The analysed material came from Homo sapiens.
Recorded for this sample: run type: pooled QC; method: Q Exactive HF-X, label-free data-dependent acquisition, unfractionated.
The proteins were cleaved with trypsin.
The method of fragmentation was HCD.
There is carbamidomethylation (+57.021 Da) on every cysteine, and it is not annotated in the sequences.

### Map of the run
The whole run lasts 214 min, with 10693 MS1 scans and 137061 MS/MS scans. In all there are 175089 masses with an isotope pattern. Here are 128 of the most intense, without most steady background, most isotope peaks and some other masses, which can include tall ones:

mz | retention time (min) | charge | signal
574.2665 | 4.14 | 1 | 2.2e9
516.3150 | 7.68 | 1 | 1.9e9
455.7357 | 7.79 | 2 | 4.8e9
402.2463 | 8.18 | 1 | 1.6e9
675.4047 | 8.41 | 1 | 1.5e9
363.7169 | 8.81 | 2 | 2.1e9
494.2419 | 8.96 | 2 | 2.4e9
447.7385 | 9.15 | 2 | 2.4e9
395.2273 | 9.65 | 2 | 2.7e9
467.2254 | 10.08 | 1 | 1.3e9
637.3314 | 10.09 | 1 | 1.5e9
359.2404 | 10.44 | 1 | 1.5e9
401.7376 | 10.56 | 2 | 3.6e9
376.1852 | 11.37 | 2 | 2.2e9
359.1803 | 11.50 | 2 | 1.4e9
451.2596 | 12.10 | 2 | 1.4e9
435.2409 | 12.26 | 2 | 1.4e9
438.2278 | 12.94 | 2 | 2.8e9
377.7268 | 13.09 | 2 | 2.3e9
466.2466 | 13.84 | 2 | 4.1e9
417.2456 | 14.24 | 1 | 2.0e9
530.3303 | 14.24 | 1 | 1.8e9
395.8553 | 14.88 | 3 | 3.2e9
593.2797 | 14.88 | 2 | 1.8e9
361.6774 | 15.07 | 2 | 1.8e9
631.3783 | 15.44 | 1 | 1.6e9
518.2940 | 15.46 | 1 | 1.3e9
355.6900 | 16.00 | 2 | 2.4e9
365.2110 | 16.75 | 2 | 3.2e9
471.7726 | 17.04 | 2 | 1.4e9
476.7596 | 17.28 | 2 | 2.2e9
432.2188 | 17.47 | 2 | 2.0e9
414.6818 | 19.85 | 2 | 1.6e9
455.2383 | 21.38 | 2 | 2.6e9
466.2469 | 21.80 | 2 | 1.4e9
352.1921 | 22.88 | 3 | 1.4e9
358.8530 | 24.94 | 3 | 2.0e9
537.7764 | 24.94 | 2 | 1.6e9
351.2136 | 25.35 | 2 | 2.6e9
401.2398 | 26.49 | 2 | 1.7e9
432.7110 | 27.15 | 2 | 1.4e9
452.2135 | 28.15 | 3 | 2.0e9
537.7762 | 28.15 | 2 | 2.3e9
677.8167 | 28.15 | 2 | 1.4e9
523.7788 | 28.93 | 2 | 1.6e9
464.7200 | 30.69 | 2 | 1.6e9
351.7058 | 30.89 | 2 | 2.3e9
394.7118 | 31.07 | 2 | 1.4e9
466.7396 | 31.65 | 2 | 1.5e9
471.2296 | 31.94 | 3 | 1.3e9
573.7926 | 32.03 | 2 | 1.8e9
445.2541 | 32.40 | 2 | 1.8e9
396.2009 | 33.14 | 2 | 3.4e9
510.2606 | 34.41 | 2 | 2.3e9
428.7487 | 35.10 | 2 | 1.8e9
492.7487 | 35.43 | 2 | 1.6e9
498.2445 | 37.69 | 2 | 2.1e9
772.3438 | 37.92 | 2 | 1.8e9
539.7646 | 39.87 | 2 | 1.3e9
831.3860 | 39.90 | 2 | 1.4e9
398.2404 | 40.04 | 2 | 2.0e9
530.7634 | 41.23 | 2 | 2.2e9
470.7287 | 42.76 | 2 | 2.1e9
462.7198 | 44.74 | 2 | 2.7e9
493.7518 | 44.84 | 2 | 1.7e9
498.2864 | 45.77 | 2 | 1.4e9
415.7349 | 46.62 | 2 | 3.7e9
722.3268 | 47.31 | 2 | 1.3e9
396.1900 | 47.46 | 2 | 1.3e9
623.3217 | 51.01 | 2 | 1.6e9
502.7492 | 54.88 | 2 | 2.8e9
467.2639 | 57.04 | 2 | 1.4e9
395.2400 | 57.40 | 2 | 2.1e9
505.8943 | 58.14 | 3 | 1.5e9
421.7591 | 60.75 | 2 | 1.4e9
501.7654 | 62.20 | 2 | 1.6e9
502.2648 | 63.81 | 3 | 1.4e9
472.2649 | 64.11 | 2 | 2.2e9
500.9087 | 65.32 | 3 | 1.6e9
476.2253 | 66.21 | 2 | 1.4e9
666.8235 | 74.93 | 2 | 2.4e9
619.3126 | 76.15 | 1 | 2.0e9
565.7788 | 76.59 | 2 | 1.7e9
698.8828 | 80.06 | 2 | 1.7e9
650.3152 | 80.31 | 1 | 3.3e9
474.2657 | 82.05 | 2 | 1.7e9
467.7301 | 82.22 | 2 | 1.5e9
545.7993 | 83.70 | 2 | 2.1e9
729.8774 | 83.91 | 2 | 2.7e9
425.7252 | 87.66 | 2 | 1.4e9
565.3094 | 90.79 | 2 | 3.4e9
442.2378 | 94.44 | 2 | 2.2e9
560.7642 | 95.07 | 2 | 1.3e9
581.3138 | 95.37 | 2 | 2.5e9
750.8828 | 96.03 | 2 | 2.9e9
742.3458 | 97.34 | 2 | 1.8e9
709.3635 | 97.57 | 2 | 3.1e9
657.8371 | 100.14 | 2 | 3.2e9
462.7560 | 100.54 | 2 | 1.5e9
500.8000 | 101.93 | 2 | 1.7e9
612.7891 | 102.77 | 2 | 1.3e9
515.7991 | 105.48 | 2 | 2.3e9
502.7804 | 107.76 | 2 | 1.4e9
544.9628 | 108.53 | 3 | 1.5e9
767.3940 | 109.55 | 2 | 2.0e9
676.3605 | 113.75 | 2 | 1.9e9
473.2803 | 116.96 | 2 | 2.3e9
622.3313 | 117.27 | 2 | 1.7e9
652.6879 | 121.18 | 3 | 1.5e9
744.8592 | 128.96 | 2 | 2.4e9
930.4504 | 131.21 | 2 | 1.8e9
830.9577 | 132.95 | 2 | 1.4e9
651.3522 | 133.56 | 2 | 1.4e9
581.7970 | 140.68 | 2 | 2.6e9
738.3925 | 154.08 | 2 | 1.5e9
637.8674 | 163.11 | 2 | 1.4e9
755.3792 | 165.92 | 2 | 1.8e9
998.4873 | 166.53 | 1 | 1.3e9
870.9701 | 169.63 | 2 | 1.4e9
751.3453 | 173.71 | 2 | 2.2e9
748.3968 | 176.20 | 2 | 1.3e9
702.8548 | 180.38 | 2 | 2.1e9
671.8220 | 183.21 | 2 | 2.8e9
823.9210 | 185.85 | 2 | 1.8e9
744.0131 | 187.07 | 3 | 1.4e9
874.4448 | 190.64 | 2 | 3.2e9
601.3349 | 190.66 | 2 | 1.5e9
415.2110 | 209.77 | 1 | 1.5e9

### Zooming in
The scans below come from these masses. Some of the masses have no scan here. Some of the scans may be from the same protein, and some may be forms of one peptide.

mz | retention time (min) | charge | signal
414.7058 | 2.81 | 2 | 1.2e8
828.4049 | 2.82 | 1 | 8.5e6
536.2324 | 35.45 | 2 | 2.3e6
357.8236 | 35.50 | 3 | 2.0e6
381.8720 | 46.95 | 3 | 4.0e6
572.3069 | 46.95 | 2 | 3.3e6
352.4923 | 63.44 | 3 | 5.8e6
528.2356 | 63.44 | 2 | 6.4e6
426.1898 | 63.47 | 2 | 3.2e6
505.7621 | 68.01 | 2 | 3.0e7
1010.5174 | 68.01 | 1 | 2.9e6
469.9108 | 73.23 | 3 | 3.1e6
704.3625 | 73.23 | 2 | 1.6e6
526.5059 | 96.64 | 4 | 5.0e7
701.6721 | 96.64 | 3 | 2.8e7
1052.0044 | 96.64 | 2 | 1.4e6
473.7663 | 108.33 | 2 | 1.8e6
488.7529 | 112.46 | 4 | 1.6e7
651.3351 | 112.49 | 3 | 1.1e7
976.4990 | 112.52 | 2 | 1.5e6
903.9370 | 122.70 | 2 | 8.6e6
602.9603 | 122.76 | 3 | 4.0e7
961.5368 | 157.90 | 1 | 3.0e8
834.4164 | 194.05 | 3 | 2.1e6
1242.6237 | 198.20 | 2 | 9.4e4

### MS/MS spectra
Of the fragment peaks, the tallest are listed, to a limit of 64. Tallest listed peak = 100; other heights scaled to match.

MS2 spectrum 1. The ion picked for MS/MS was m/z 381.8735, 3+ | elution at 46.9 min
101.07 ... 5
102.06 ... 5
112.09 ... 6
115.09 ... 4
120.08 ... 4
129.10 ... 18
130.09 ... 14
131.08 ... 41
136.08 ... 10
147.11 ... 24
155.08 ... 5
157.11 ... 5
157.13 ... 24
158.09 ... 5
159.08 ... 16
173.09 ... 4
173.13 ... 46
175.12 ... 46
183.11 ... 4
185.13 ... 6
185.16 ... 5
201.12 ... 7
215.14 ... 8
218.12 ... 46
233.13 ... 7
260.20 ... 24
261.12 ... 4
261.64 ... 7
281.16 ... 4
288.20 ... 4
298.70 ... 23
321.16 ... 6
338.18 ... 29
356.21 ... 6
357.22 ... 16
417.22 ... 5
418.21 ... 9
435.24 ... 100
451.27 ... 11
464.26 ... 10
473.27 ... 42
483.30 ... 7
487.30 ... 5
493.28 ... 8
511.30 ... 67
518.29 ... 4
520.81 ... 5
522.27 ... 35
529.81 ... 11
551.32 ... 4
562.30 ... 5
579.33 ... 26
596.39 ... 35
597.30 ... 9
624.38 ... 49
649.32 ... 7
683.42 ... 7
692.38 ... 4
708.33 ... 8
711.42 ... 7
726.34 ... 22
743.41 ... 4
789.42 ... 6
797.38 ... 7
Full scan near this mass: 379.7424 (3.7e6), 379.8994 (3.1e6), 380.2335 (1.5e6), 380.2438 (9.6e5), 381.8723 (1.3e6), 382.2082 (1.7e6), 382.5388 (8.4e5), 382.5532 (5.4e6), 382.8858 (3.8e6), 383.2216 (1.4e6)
Assigned peaks: 175.12: y1, 338.18: y2, 435.24: y3, 218.12: y3^2, 522.27: y4, 261.64: y4^2, 159.08: b2, 157.11: y1-H2O, 158.09: y1-NH3, 321.16: y2-NH3, 417.22: y3-H2O, 418.21: y3-NH3, 131.08: a2, 112.09: immonium R-NH3, 136.08: immonium Y
Best candidate: GTLGRHSPYR
Conf.: 0.80

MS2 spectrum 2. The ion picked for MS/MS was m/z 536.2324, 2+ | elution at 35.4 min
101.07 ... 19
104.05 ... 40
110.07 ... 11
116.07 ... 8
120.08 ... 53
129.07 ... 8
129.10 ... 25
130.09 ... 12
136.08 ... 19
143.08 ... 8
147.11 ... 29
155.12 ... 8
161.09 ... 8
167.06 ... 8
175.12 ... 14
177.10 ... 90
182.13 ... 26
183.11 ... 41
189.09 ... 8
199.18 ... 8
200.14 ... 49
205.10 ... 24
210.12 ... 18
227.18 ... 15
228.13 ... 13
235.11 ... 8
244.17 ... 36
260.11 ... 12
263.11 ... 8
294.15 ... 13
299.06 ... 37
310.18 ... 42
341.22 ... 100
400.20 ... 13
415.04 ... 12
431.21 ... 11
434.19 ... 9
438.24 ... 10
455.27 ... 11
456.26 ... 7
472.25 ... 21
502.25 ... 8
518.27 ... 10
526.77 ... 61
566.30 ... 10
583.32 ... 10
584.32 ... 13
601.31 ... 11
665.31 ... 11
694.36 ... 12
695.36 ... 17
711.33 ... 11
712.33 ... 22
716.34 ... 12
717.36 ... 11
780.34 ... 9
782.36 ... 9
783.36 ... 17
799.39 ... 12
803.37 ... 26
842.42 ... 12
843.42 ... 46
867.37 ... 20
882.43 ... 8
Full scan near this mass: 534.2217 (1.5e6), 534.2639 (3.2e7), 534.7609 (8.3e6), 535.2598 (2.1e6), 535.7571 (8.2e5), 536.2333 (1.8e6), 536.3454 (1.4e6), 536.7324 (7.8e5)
Assigned peaks: 147.11: y1, 294.15: y2, 431.21: y3, 502.25: y4, 665.31: y5, 780.34: y6, 867.37: y7, 434.19: y7^2, 205.10: b2, 129.10: y1-H2O, 130.09: y1-NH3, 601.31: y5-CH4SO, 803.37: y7-CH4SO, 177.10: a2, 104.05: immonium M, 110.07: immonium H, 120.08: immonium F, 136.08: immonium Y
Best candidate: GFSDYAHM(+15.99)K
Conf.: 0.99
Source protein: Nebulette (NEBL, O76041)

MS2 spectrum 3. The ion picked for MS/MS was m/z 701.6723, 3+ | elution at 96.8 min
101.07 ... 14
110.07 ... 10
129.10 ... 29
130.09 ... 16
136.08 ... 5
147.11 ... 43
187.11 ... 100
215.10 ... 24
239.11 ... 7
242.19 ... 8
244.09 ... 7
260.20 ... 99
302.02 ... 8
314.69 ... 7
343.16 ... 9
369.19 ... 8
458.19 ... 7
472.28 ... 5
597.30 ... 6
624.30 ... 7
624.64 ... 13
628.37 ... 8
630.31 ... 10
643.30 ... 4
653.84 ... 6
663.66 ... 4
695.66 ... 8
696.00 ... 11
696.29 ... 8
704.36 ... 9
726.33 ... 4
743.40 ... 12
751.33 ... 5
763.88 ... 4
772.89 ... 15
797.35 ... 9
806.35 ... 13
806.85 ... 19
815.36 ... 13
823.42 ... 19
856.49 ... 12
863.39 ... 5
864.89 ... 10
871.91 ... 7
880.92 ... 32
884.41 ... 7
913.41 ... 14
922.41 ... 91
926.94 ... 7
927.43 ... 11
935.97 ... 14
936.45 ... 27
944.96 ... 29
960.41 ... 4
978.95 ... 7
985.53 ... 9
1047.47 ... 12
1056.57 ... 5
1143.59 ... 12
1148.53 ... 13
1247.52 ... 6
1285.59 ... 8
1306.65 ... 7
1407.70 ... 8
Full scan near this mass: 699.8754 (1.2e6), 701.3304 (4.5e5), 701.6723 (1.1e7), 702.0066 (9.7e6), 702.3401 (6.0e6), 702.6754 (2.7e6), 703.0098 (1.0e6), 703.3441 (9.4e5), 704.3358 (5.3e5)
Assigned peaks: 147.11: y1, 260.20: y2, 472.28: y4, 628.37: y5, 314.69: y5^2, 743.40: y6, 856.49: y7, 985.53: y8, 1056.57: y9, 1143.59: y10, 1306.65: y11, 653.84: y11^2, 1407.70: y12, 704.36: y12^2, 772.89: y13^2, 823.42: y14^2, 880.92: y15^2, 944.96: y16^2, 630.31: y16^3, 215.10: b2, 343.16: b3, 458.19: b4, 696.29: b6, 797.35: b7, 960.41: b8, 1247.52: b11, 864.89: b15^2, 922.41: b16^2, 978.95: b17^2, 129.10: y1-H2O, 130.09: y1-NH3, 242.19: y2-H2O, 763.88: y13-H2O^2, 871.91: y15-H2O^2, 936.45: y16-NH3^2, 913.41: b16-H2O^2, 187.11: a2, 695.66: parent-H2O^3, 696.00: parent-NH3^3, 239.11: internal TH, 244.09: internal QD, 369.19: internal DRP, 101.07: immonium Q, 110.07: immonium H, 136.08: immonium Y
Best candidate: DVQDTHTYSAELDRPDIK
Conf.: 0.99
Source protein: Nebulette (NEBL, O76041)

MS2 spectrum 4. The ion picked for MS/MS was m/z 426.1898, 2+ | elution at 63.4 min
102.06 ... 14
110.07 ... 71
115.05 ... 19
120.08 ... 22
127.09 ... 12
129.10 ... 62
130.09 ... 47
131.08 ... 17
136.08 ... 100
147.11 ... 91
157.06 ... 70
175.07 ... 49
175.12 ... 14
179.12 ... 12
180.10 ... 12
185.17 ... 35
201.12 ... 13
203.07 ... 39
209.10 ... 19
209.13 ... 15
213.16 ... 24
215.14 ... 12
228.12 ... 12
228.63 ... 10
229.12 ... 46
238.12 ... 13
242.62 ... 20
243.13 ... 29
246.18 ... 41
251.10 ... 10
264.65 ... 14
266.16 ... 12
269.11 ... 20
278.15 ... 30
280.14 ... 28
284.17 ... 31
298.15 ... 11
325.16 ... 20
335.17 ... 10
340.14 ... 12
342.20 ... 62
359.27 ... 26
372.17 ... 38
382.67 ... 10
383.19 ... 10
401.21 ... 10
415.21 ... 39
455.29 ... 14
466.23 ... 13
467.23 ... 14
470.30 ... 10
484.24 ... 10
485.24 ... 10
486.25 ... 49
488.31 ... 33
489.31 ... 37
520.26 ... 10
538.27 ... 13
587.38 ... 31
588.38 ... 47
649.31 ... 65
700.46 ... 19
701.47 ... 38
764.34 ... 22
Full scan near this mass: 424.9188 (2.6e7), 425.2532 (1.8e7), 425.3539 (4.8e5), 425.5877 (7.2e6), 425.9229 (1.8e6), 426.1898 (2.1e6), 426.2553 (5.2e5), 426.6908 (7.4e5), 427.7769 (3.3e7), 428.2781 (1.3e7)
Assigned peaks: 147.11: y1, 278.15: y2, 415.21: y3, 486.25: y4, 649.31: y5, 325.16: y5^2, 764.34: y6, 382.67: y6^2, 203.07: b2, 129.10: y1-H2O, 130.09: y1-NH3, 175.07: a2, 372.17: internal YAH, 110.07: immonium H, 136.08: immonium Y
Best candidate: SDYAHMK
Conf.: 0.99
Source protein: Nebulette (NEBL, O76041)

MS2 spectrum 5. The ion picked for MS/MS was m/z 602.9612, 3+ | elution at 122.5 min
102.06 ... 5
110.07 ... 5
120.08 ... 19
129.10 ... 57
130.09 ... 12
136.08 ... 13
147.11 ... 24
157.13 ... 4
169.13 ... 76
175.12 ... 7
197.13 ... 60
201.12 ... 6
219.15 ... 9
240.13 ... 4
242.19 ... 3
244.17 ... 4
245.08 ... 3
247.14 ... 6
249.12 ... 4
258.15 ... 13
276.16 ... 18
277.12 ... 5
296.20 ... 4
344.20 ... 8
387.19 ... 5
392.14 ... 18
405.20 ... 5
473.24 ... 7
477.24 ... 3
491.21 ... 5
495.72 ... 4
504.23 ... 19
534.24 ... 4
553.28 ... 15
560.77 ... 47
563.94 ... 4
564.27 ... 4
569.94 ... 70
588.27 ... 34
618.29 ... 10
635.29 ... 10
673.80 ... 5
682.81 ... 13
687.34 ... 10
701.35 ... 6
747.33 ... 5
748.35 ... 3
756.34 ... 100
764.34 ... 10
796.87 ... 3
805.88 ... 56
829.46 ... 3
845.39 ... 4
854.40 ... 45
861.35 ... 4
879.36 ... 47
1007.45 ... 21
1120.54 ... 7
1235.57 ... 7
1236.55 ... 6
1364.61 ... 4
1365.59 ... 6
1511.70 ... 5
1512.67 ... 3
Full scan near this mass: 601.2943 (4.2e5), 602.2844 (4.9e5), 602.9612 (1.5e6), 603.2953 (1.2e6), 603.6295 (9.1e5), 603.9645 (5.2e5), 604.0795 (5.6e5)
Assigned peaks: 147.11: y1, 276.16: y2, 405.20: y3, 534.24: y4, 635.29: y5, 764.34: y6, 879.36: y7, 1007.45: y8, 504.23: y8^2, 1120.54: y9, 560.77: y9^2, 1235.57: y10, 618.29: y10^2, 1364.61: y11, 682.81: y11^2, 756.34: y12^2, 805.88: y13^2, 854.40: y14^2, 569.94: y14^3, 197.13: b2, 296.20: b3, 687.34: b6, 129.10: y1-H2O, 130.09: y1-NH3, 258.15: y2-H2O, 387.19: y3-H2O, 861.35: y7-H2O, 495.72: y8-NH3^2, 673.80: y11-H2O^2, 747.33: y12-H2O^2, 796.87: y13-H2O^2, 845.39: y14-H2O^2, 169.13: a2, 219.15: internal VF-CO, 242.19: internal IK, 245.08: internal ED, 247.14: internal VF, 249.12: internal FE-CO, 277.12: internal FE, 344.20: internal PVF, 392.14: internal FED, 473.24: internal PVFE, 491.21: internal VFED, 588.27: internal PVFED, 701.35: internal PVFEDI, 102.06: immonium E, 120.08: immonium F
Best candidate: VPVFEDIKDETEEEK
Conf.: 0.99
Source protein: Nebulette (NEBL, O76041)

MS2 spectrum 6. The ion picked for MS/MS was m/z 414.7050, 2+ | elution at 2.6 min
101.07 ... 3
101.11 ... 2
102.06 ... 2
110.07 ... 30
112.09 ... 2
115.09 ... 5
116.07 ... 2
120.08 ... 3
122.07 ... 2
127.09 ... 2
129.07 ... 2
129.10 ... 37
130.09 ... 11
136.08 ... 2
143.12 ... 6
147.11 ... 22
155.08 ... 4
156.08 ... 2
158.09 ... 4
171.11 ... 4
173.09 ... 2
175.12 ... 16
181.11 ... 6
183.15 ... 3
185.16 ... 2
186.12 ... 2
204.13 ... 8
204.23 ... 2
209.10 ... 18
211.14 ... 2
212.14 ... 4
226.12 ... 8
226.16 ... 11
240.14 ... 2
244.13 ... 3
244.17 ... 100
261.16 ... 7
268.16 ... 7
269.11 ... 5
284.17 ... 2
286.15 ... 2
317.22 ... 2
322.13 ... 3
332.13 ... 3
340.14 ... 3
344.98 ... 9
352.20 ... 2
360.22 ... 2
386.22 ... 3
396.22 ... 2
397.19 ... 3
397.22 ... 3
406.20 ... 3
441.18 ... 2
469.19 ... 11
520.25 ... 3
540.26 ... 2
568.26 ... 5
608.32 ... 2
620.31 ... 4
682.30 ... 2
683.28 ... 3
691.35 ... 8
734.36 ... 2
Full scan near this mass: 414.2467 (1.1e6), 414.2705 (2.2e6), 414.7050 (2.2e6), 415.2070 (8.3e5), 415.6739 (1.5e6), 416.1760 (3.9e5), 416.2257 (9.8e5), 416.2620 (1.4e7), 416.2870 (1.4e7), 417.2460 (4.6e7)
Assigned peaks: 147.11: y1, 261.16: y2, 360.22: y3, 620.31: y5, 691.35: y6, 209.10: b2, 340.14: b3, 469.19: b4, 568.26: b5, 682.30: b6, 129.10: y1-H2O, 130.09: y1-NH3, 244.13: y2-NH3, 322.13: b3-H2O, 181.11: a2, 540.26: a5, 332.13: internal AME, 101.11: immonium K, 102.06: immonium E, 110.07: immonium H
Best candidate: HAMEVNK
Conf.: 0.99
Source protein: Nebulette (NEBL, O76041)

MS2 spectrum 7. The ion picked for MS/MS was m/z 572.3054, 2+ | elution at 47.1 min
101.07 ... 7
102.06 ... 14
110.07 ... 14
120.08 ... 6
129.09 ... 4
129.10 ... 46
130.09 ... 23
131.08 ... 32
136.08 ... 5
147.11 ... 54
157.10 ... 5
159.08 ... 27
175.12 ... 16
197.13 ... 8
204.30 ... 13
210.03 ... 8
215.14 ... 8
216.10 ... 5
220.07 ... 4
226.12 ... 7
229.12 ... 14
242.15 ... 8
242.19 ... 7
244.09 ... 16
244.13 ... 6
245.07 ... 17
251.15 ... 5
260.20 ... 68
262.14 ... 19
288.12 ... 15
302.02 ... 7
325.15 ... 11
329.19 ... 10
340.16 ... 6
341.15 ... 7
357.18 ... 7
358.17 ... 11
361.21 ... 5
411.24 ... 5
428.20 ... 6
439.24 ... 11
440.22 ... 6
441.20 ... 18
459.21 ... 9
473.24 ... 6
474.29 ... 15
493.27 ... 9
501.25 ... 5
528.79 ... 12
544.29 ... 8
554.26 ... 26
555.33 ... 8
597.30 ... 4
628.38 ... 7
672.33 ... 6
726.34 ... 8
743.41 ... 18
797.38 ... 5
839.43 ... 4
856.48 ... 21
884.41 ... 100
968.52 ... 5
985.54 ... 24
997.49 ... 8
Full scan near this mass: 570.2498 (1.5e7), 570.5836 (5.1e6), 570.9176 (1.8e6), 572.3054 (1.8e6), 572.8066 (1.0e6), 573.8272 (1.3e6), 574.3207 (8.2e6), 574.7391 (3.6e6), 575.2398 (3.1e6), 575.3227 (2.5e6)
Compared with scan 3, this peptide measures about 959.40 Da lighter. Shared peaks include that scan's y1, y2, y5, y6, y7 and y8. Shifted by that mass: scan 3's b11 to 288.12 (b3 here).
Assigned peaks: 147.11: y1, 260.20: y2, 628.38: y5, 743.41: y6, 856.48: y7, 985.54: y8, 493.27: y8^2, 528.79: y9^2, 159.08: b2, 288.12: b3, 672.33: b6, 884.41: b8, 997.49: b9, 129.10: y1-H2O, 130.09: y1-NH3, 242.19: y2-H2O, 131.08: a2, 229.12: internal LD, 102.06: immonium E
Best candidate: SAELDRPDIK
Conf.: 0.99
Source protein: Nebulette (NEBL, O76041)

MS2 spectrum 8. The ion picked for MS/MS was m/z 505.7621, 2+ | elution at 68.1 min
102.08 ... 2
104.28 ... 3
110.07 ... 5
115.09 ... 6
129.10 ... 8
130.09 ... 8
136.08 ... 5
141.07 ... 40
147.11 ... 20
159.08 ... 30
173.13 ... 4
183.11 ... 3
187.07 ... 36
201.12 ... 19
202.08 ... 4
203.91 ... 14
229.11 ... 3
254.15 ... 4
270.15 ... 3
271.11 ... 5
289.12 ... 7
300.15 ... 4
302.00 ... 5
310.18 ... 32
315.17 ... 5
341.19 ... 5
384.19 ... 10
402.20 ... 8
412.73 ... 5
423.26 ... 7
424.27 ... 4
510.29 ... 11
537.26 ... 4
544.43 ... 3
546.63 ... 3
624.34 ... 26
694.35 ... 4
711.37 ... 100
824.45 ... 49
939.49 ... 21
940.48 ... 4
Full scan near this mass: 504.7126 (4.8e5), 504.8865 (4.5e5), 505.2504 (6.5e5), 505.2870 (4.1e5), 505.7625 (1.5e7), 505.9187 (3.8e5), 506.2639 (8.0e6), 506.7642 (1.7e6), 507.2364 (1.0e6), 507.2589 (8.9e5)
Assigned peaks: 147.11: y1, 310.18: y2, 423.26: y3, 510.29: y4, 624.34: y5, 711.37: y6, 824.45: y7, 412.73: y7^2, 939.49: y8, 187.07: b2, 300.15: b3, 129.10: y1-H2O, 130.09: y1-NH3, 159.08: a2, 173.13: internal LS-CO, 183.11: internal LS-H2O, 201.12: internal LS, 202.08: internal SN, 271.11: internal SNS-H2O, 289.12: internal SNS, 315.17: internal LSN, 402.20: internal LSNS, 136.08: immonium Y
Best candidate: ADLSNSLYK
Conf.: 0.99
Source protein: Nebulette (NEBL, O76041)

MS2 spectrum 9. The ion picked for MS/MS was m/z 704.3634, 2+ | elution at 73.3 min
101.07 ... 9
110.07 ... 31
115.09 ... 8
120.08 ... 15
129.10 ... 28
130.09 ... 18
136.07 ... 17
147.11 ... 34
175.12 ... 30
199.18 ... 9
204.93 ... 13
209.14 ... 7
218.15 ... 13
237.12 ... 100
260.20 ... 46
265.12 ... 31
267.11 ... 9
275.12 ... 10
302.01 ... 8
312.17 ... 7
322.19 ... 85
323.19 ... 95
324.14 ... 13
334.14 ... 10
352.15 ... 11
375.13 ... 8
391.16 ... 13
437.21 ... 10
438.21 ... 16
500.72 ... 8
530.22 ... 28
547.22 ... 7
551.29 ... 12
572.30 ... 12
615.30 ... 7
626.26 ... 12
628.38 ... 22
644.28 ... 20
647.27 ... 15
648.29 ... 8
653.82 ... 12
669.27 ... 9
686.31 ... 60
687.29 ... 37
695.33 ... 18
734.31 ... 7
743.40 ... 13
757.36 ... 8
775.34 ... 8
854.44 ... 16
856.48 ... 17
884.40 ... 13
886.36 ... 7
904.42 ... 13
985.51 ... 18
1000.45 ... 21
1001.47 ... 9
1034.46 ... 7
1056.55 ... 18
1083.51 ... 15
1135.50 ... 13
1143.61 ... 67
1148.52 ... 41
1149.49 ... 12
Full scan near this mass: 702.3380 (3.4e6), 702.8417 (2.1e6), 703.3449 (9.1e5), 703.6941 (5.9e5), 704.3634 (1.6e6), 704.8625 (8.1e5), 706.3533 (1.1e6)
Against scan 7, the neutral mass is about 264.12 Da heavier. Shared peaks include scan 7's y1, y2, y5, y6 and y7. Shifted by that mass: that scan's b8 to 1148.52 (b10 here).
Assigned peaks: 147.11: y1, 260.20: y2, 628.38: y5, 743.40: y6, 856.48: y7, 985.51: y8, 1056.55: y9, 1143.61: y10, 572.30: y10^2, 265.12: b2, 352.15: b3, 1148.52: b10, 129.10: y1-H2O, 130.09: y1-NH3, 334.14: b3-H2O, 237.12: a2, 136.07: immonium Y
Best candidate: TYSAELDRPDIK
Conf.: 0.99
Source protein: Nebulette (NEBL, O76041)

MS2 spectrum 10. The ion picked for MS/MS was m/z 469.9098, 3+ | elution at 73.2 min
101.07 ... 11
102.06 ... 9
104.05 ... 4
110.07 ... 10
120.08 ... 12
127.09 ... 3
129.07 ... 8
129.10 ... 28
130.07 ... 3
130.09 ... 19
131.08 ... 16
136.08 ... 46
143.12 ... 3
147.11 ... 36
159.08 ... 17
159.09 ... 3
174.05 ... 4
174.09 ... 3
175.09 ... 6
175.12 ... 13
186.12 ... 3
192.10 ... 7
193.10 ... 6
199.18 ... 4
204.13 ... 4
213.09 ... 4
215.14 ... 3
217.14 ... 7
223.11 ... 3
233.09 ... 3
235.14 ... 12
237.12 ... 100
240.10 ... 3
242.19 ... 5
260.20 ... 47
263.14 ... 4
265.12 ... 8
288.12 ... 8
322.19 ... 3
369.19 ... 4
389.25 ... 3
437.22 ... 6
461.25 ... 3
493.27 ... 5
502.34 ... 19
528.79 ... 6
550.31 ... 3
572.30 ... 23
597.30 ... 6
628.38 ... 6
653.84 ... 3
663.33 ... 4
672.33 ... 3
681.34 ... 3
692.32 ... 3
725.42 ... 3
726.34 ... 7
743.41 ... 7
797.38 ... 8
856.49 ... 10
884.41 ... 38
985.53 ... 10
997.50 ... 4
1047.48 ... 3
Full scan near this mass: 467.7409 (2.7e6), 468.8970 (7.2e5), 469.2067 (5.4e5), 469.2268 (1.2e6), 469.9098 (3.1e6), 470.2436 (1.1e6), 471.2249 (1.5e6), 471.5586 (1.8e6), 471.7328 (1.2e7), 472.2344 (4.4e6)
Same neutral mass as scan 9, in a different charge state and at about the same time. Shared peaks include that scan's b2, y1, y2, y5, y6, y7, y8 and y10^2.
Assigned peaks: 147.11: y1, 260.20: y2, 628.38: y5, 743.41: y6, 856.49: y7, 985.53: y8, 493.27: y8^2, 528.79: y9^2, 572.30: y10^2, 653.84: y11^2, 265.12: b2, 129.10: y1-H2O, 130.09: y1-NH3, 242.19: y2-H2O, 237.12: a2, 131.08: internal SA-CO, 159.08: internal SA, 213.09: internal PD, 288.12: internal SAE, 102.06: immonium E, 136.08: immonium Y
Best candidate: TYSAELDRPDIK
Conf.: 0.99
Source protein: Nebulette (NEBL, O76041)

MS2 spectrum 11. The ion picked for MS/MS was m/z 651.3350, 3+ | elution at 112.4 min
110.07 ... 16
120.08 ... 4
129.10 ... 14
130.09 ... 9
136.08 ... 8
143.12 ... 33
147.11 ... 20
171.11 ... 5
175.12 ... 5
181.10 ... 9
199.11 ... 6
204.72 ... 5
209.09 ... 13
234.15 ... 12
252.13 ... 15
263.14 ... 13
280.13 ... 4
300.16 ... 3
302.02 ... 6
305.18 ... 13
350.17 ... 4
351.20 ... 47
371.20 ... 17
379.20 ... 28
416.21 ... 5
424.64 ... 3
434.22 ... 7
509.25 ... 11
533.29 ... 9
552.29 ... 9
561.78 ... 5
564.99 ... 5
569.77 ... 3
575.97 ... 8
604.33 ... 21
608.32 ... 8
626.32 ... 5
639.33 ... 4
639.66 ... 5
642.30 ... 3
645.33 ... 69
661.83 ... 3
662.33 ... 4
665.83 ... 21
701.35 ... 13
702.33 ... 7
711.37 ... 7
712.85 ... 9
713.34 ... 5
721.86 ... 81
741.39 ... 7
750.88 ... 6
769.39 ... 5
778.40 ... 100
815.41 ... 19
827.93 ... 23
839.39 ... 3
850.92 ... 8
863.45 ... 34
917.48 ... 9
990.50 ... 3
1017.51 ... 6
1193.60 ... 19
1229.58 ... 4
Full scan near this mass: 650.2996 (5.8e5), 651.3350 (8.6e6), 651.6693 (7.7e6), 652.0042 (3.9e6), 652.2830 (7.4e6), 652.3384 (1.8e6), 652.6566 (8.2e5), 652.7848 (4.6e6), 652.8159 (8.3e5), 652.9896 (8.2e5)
Assigned peaks: 147.11: y1, 234.15: y2, 305.18: y3, 434.22: y4, 533.29: y5, 604.33: y6, 741.39: y7, 371.20: y7^2, 1017.51: y9, 509.25: y9^2, 1229.58: y11, 721.86: y13^2, 778.40: y14^2, 827.93: y15^2, 552.29: y15^3, 863.45: y16^2, 575.97: y16^3, 608.32: y17^3, 129.10: y1-H2O, 130.09: y1-NH3, 416.21: y4-H2O, 712.85: y13-H2O^2, 713.34: y13-NH3^2, 769.39: y14-H2O^2, 209.09: b2-H2O, 280.13: b3-H2O, 379.20: b4-H2O, 917.48: b9-H2O, 1193.60: b11-H2O, 665.83: b12-H2O^2, 701.35: b13-H2O^2, 750.88: b14-H2O^2, 815.41: b15-H2O^2, 850.92: b16-H2O^2, 199.11: a2, 645.33: parent-H2O^3, 143.12: internal AV-CO, 171.11: internal AV, 300.16: internal AVE, 110.07: immonium H, 120.08: immonium F
Best candidate: EPAVIGRPDFEHAVEASK
Conf.: 0.99
Source protein: Nebulette (NEBL, O76041)

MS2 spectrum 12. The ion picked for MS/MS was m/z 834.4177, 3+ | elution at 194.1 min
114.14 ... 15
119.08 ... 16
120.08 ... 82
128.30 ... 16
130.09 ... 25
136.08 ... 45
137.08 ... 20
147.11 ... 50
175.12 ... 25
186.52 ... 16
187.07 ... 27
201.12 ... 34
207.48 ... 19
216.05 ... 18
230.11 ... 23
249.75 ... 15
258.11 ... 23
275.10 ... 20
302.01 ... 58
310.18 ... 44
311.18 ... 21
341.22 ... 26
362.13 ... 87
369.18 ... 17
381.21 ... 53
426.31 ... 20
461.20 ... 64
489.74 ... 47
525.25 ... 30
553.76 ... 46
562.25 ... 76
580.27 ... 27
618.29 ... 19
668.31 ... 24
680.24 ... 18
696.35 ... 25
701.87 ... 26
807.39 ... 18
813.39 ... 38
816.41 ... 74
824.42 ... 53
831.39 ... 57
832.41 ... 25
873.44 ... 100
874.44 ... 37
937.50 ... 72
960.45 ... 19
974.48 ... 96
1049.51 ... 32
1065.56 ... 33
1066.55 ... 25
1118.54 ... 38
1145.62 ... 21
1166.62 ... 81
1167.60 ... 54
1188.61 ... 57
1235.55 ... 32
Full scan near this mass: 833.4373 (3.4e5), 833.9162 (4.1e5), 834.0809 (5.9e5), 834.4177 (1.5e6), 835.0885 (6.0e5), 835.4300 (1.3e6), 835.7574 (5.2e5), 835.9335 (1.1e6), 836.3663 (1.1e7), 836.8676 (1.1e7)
Assigned peaks: 147.11: y1, 310.18: y2, 381.21: y3, 696.35: y6, 824.42: y7, 937.50: y8, 1065.56: y9, 1166.62: y10, 831.39: b8, 1049.51: b10, 1235.55: b12, 130.09: y1-NH3, 807.39: y7-NH3, 813.39: b8-H2O, 960.45: b9-H2O, 258.11: internal AGE, 120.08: immonium F, 136.08: immonium Y
Best candidate: M(+15.99)PATIDSVFAGEVTQLQSEVAYK via the M+1 peak
Conf.: 0.85
Runners-up: MP(+15.99)ATIDSVFAGEVTQLQSEVAYK via the M+1 peak - 0.10
Source protein: Nebulette (NEBL, O76041)

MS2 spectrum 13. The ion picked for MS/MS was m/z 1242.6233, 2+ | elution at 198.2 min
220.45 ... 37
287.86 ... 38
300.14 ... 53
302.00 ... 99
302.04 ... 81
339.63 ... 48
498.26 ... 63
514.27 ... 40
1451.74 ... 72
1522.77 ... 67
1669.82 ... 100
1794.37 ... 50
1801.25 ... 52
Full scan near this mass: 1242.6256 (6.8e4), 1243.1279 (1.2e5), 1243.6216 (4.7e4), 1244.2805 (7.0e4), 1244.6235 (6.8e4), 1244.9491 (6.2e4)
Assigned peaks: 1451.74: y13, 1522.77: y14, 1669.82: y15, 300.14: b3, 514.27: b5, 498.26: internal PATID
Best candidate: MPATIDSVFAGEVTQLQSEVAYK
Conf.: 0.60
Source protein: Nebulette (NEBL, O76041), if the peptide is right

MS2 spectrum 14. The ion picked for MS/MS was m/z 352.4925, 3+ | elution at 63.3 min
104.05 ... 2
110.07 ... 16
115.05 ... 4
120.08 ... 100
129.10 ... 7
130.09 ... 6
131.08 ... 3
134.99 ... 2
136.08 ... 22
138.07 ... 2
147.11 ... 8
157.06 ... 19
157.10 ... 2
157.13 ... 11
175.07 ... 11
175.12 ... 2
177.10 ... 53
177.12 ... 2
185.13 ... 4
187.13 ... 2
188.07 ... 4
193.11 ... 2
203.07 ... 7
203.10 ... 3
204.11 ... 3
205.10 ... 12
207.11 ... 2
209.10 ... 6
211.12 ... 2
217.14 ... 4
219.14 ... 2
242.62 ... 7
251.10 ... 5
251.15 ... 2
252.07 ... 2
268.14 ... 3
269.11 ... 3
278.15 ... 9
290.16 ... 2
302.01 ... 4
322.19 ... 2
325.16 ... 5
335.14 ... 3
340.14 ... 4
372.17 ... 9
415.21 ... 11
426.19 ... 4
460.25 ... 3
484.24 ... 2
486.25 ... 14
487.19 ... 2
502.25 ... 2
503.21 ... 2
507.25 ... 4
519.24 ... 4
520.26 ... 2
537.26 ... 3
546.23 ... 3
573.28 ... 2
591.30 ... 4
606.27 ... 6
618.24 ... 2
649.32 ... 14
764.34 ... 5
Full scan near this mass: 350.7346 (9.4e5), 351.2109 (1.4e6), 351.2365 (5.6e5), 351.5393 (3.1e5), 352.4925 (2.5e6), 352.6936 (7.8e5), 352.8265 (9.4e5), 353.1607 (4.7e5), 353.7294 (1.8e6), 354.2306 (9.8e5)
Compared with scan 2, this peptide measures about 15.99 Da lighter. Recurring here: that scan's b2 and y1. Shifted by that mass: that scan's y2 to 278.15, y3 to 415.21, y4 to 486.25, y5 to 649.32, y6 to 764.34.
Assigned peaks: 147.11: y1, 278.15: y2, 415.21: y3, 486.25: y4, 649.32: y5, 325.16: y5^2, 764.34: y6, 426.19: y7^2, 205.10: b2, 129.10: y1-H2O, 130.09: y1-NH3, 177.10: a2, 175.07: internal SD-CO, 203.07: internal SD, 209.10: internal AH, 269.11: internal HM, 340.14: internal AHM, 372.17: internal YAH, 503.21: internal YAHM, 104.05: immonium M, 110.07: immonium H, 120.08: immonium F, 136.08: immonium Y
Best candidate: GFSDYAHMK
Conf.: 0.99
Source protein: Nebulette (NEBL, O76041)

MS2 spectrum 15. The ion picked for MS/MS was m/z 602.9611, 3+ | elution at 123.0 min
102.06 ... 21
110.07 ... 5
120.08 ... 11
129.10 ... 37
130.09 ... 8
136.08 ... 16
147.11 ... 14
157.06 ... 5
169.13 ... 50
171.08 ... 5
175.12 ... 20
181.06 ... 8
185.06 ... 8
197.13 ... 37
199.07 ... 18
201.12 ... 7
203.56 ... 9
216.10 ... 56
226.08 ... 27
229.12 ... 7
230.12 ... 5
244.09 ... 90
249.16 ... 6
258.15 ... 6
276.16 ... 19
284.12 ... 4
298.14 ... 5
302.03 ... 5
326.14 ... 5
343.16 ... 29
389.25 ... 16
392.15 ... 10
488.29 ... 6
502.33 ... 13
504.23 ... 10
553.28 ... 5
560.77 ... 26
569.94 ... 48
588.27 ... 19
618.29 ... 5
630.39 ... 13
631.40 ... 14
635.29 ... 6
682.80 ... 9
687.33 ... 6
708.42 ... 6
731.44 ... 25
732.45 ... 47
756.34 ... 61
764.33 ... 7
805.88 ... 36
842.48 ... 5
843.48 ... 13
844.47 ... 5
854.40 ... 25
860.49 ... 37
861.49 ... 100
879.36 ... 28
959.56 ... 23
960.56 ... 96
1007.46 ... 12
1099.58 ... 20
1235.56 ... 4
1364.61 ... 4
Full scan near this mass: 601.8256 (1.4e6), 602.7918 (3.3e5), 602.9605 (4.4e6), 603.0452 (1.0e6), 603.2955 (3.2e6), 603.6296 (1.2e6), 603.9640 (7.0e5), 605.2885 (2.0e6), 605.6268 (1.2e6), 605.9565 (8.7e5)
Same precursor as scan 5. Shared peaks include that scan's y10, y10^2, y11, y11^2, y12^2, y13^2, y14^2 and y14^3.
Assigned peaks: 147.11: y1, 635.29: y5, 764.33: y6, 879.36: y7, 1007.46: y8, 504.23: y8^2, 560.77: y9^2, 1235.56: y10, 618.29: y10^2, 1364.61: y11, 682.80: y11^2, 756.34: y12^2, 805.88: y13^2, 854.40: y14^2, 569.94: y14^3, 197.13: b2, 687.33: b6, 129.10: y1-H2O, 130.09: y1-NH3, 258.15: y2-H2O, 169.13: a2, 392.15: internal FED, 588.27: internal PVFED, 102.06: immonium E, 120.08: immonium F
Best candidate: VPVFEDIKDETEEEK
Conf.: 0.99
Source protein: Nebulette (NEBL, O76041)

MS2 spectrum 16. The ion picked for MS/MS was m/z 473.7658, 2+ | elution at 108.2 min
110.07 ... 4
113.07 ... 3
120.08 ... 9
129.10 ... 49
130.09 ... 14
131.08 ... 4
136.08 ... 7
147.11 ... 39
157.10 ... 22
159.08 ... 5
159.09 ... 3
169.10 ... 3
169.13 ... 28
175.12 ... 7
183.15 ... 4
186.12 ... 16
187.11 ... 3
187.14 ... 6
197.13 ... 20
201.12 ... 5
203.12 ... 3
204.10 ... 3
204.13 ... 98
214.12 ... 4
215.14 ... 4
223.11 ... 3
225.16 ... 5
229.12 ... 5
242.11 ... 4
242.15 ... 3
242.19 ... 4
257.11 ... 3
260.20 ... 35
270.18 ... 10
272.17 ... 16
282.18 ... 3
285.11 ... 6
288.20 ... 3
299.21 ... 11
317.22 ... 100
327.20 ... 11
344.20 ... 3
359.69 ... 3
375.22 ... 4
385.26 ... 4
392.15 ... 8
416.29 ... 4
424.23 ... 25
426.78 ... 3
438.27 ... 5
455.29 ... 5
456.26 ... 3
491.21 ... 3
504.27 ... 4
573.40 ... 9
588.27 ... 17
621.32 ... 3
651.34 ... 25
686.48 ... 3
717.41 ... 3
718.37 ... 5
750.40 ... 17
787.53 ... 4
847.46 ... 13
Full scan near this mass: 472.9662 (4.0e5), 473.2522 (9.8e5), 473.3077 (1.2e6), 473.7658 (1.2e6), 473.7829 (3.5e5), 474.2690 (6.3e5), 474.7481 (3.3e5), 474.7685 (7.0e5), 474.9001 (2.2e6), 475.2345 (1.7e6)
Against scan 15, the neutral mass is about 860.34 Da lighter. Shared peaks include scan 15's b2 and y1. Shifted by that mass, divided by the ion's charge: scan 15's y10 to 375.22 (y3 here), y11 to 504.27 (y4 here), y14^2 to 424.23 (y7^2 here).
Assigned peaks: 147.11: y1, 260.20: y2, 375.22: y3, 504.27: y4, 651.34: y5, 750.40: y6, 847.46: y7, 424.23: y7^2, 197.13: b2, 129.10: y1-H2O, 130.09: y1-NH3, 242.19: y2-H2O, 169.13: a2, 344.20: internal PVF, 392.15: internal FED, 491.21: internal VFED, 588.27: internal PVFED, 120.08: immonium F
Best candidate: VPVFEDIK
Conf.: 0.99
Source protein: Nebulette (NEBL, O76041)

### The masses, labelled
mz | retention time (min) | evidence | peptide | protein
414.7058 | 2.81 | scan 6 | HAMEVNK | NEBL
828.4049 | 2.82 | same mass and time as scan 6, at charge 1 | HAMEVNK | NEBL
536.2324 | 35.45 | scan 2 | GFSDYAHM(+15.99)K | NEBL
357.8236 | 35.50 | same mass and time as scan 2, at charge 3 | GFSDYAHM(+15.99)K | NEBL
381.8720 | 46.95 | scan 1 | GTLGRHSPYR (uncertain) | -
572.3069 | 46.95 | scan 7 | SAELDRPDIK | NEBL
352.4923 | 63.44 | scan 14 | GFSDYAHMK | NEBL
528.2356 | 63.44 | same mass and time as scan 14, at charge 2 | GFSDYAHMK | NEBL
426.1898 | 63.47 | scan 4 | SDYAHMK | NEBL
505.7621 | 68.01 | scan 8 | ADLSNSLYK | NEBL
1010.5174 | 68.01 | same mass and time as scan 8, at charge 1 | ADLSNSLYK | NEBL
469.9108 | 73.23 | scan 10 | TYSAELDRPDIK | NEBL
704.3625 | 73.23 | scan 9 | TYSAELDRPDIK | NEBL
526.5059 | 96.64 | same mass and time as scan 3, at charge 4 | DVQDTHTYSAELDRPDIK | NEBL
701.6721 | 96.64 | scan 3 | DVQDTHTYSAELDRPDIK | NEBL
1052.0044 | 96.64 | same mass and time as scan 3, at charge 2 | DVQDTHTYSAELDRPDIK | NEBL
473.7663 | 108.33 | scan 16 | VPVFEDIK | NEBL
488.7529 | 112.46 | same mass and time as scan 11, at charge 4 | EPAVIGRPDFEHAVEASK | NEBL
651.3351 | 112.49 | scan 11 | EPAVIGRPDFEHAVEASK | NEBL
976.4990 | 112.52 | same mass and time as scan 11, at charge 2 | EPAVIGRPDFEHAVEASK | NEBL
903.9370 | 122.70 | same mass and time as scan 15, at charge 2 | VPVFEDIKDETEEEK | NEBL
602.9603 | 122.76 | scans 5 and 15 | VPVFEDIKDETEEEK | NEBL
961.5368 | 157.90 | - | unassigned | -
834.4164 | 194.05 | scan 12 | M(+15.99)PATIDSVFAGEVTQLQSEVAYK via the M+1 peak (site uncertain) | NEBL
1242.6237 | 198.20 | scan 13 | MPATIDSVFAGEVTQLQSEVAYK (uncertain) | NEBL, if the peptide is right

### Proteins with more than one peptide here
- Scans 2, 3, 4, 5, 6, 7, 8, 9, 10, 11, 12, 14, 15 and 16: 11 peptides of Nebulette (NEBL, O76041). These scans cover residues 3-17, 95-103, 105-127, 135-143, 150-156, 166-183 and 207-224 of its 1014 residues. Scan 13 may belong here too.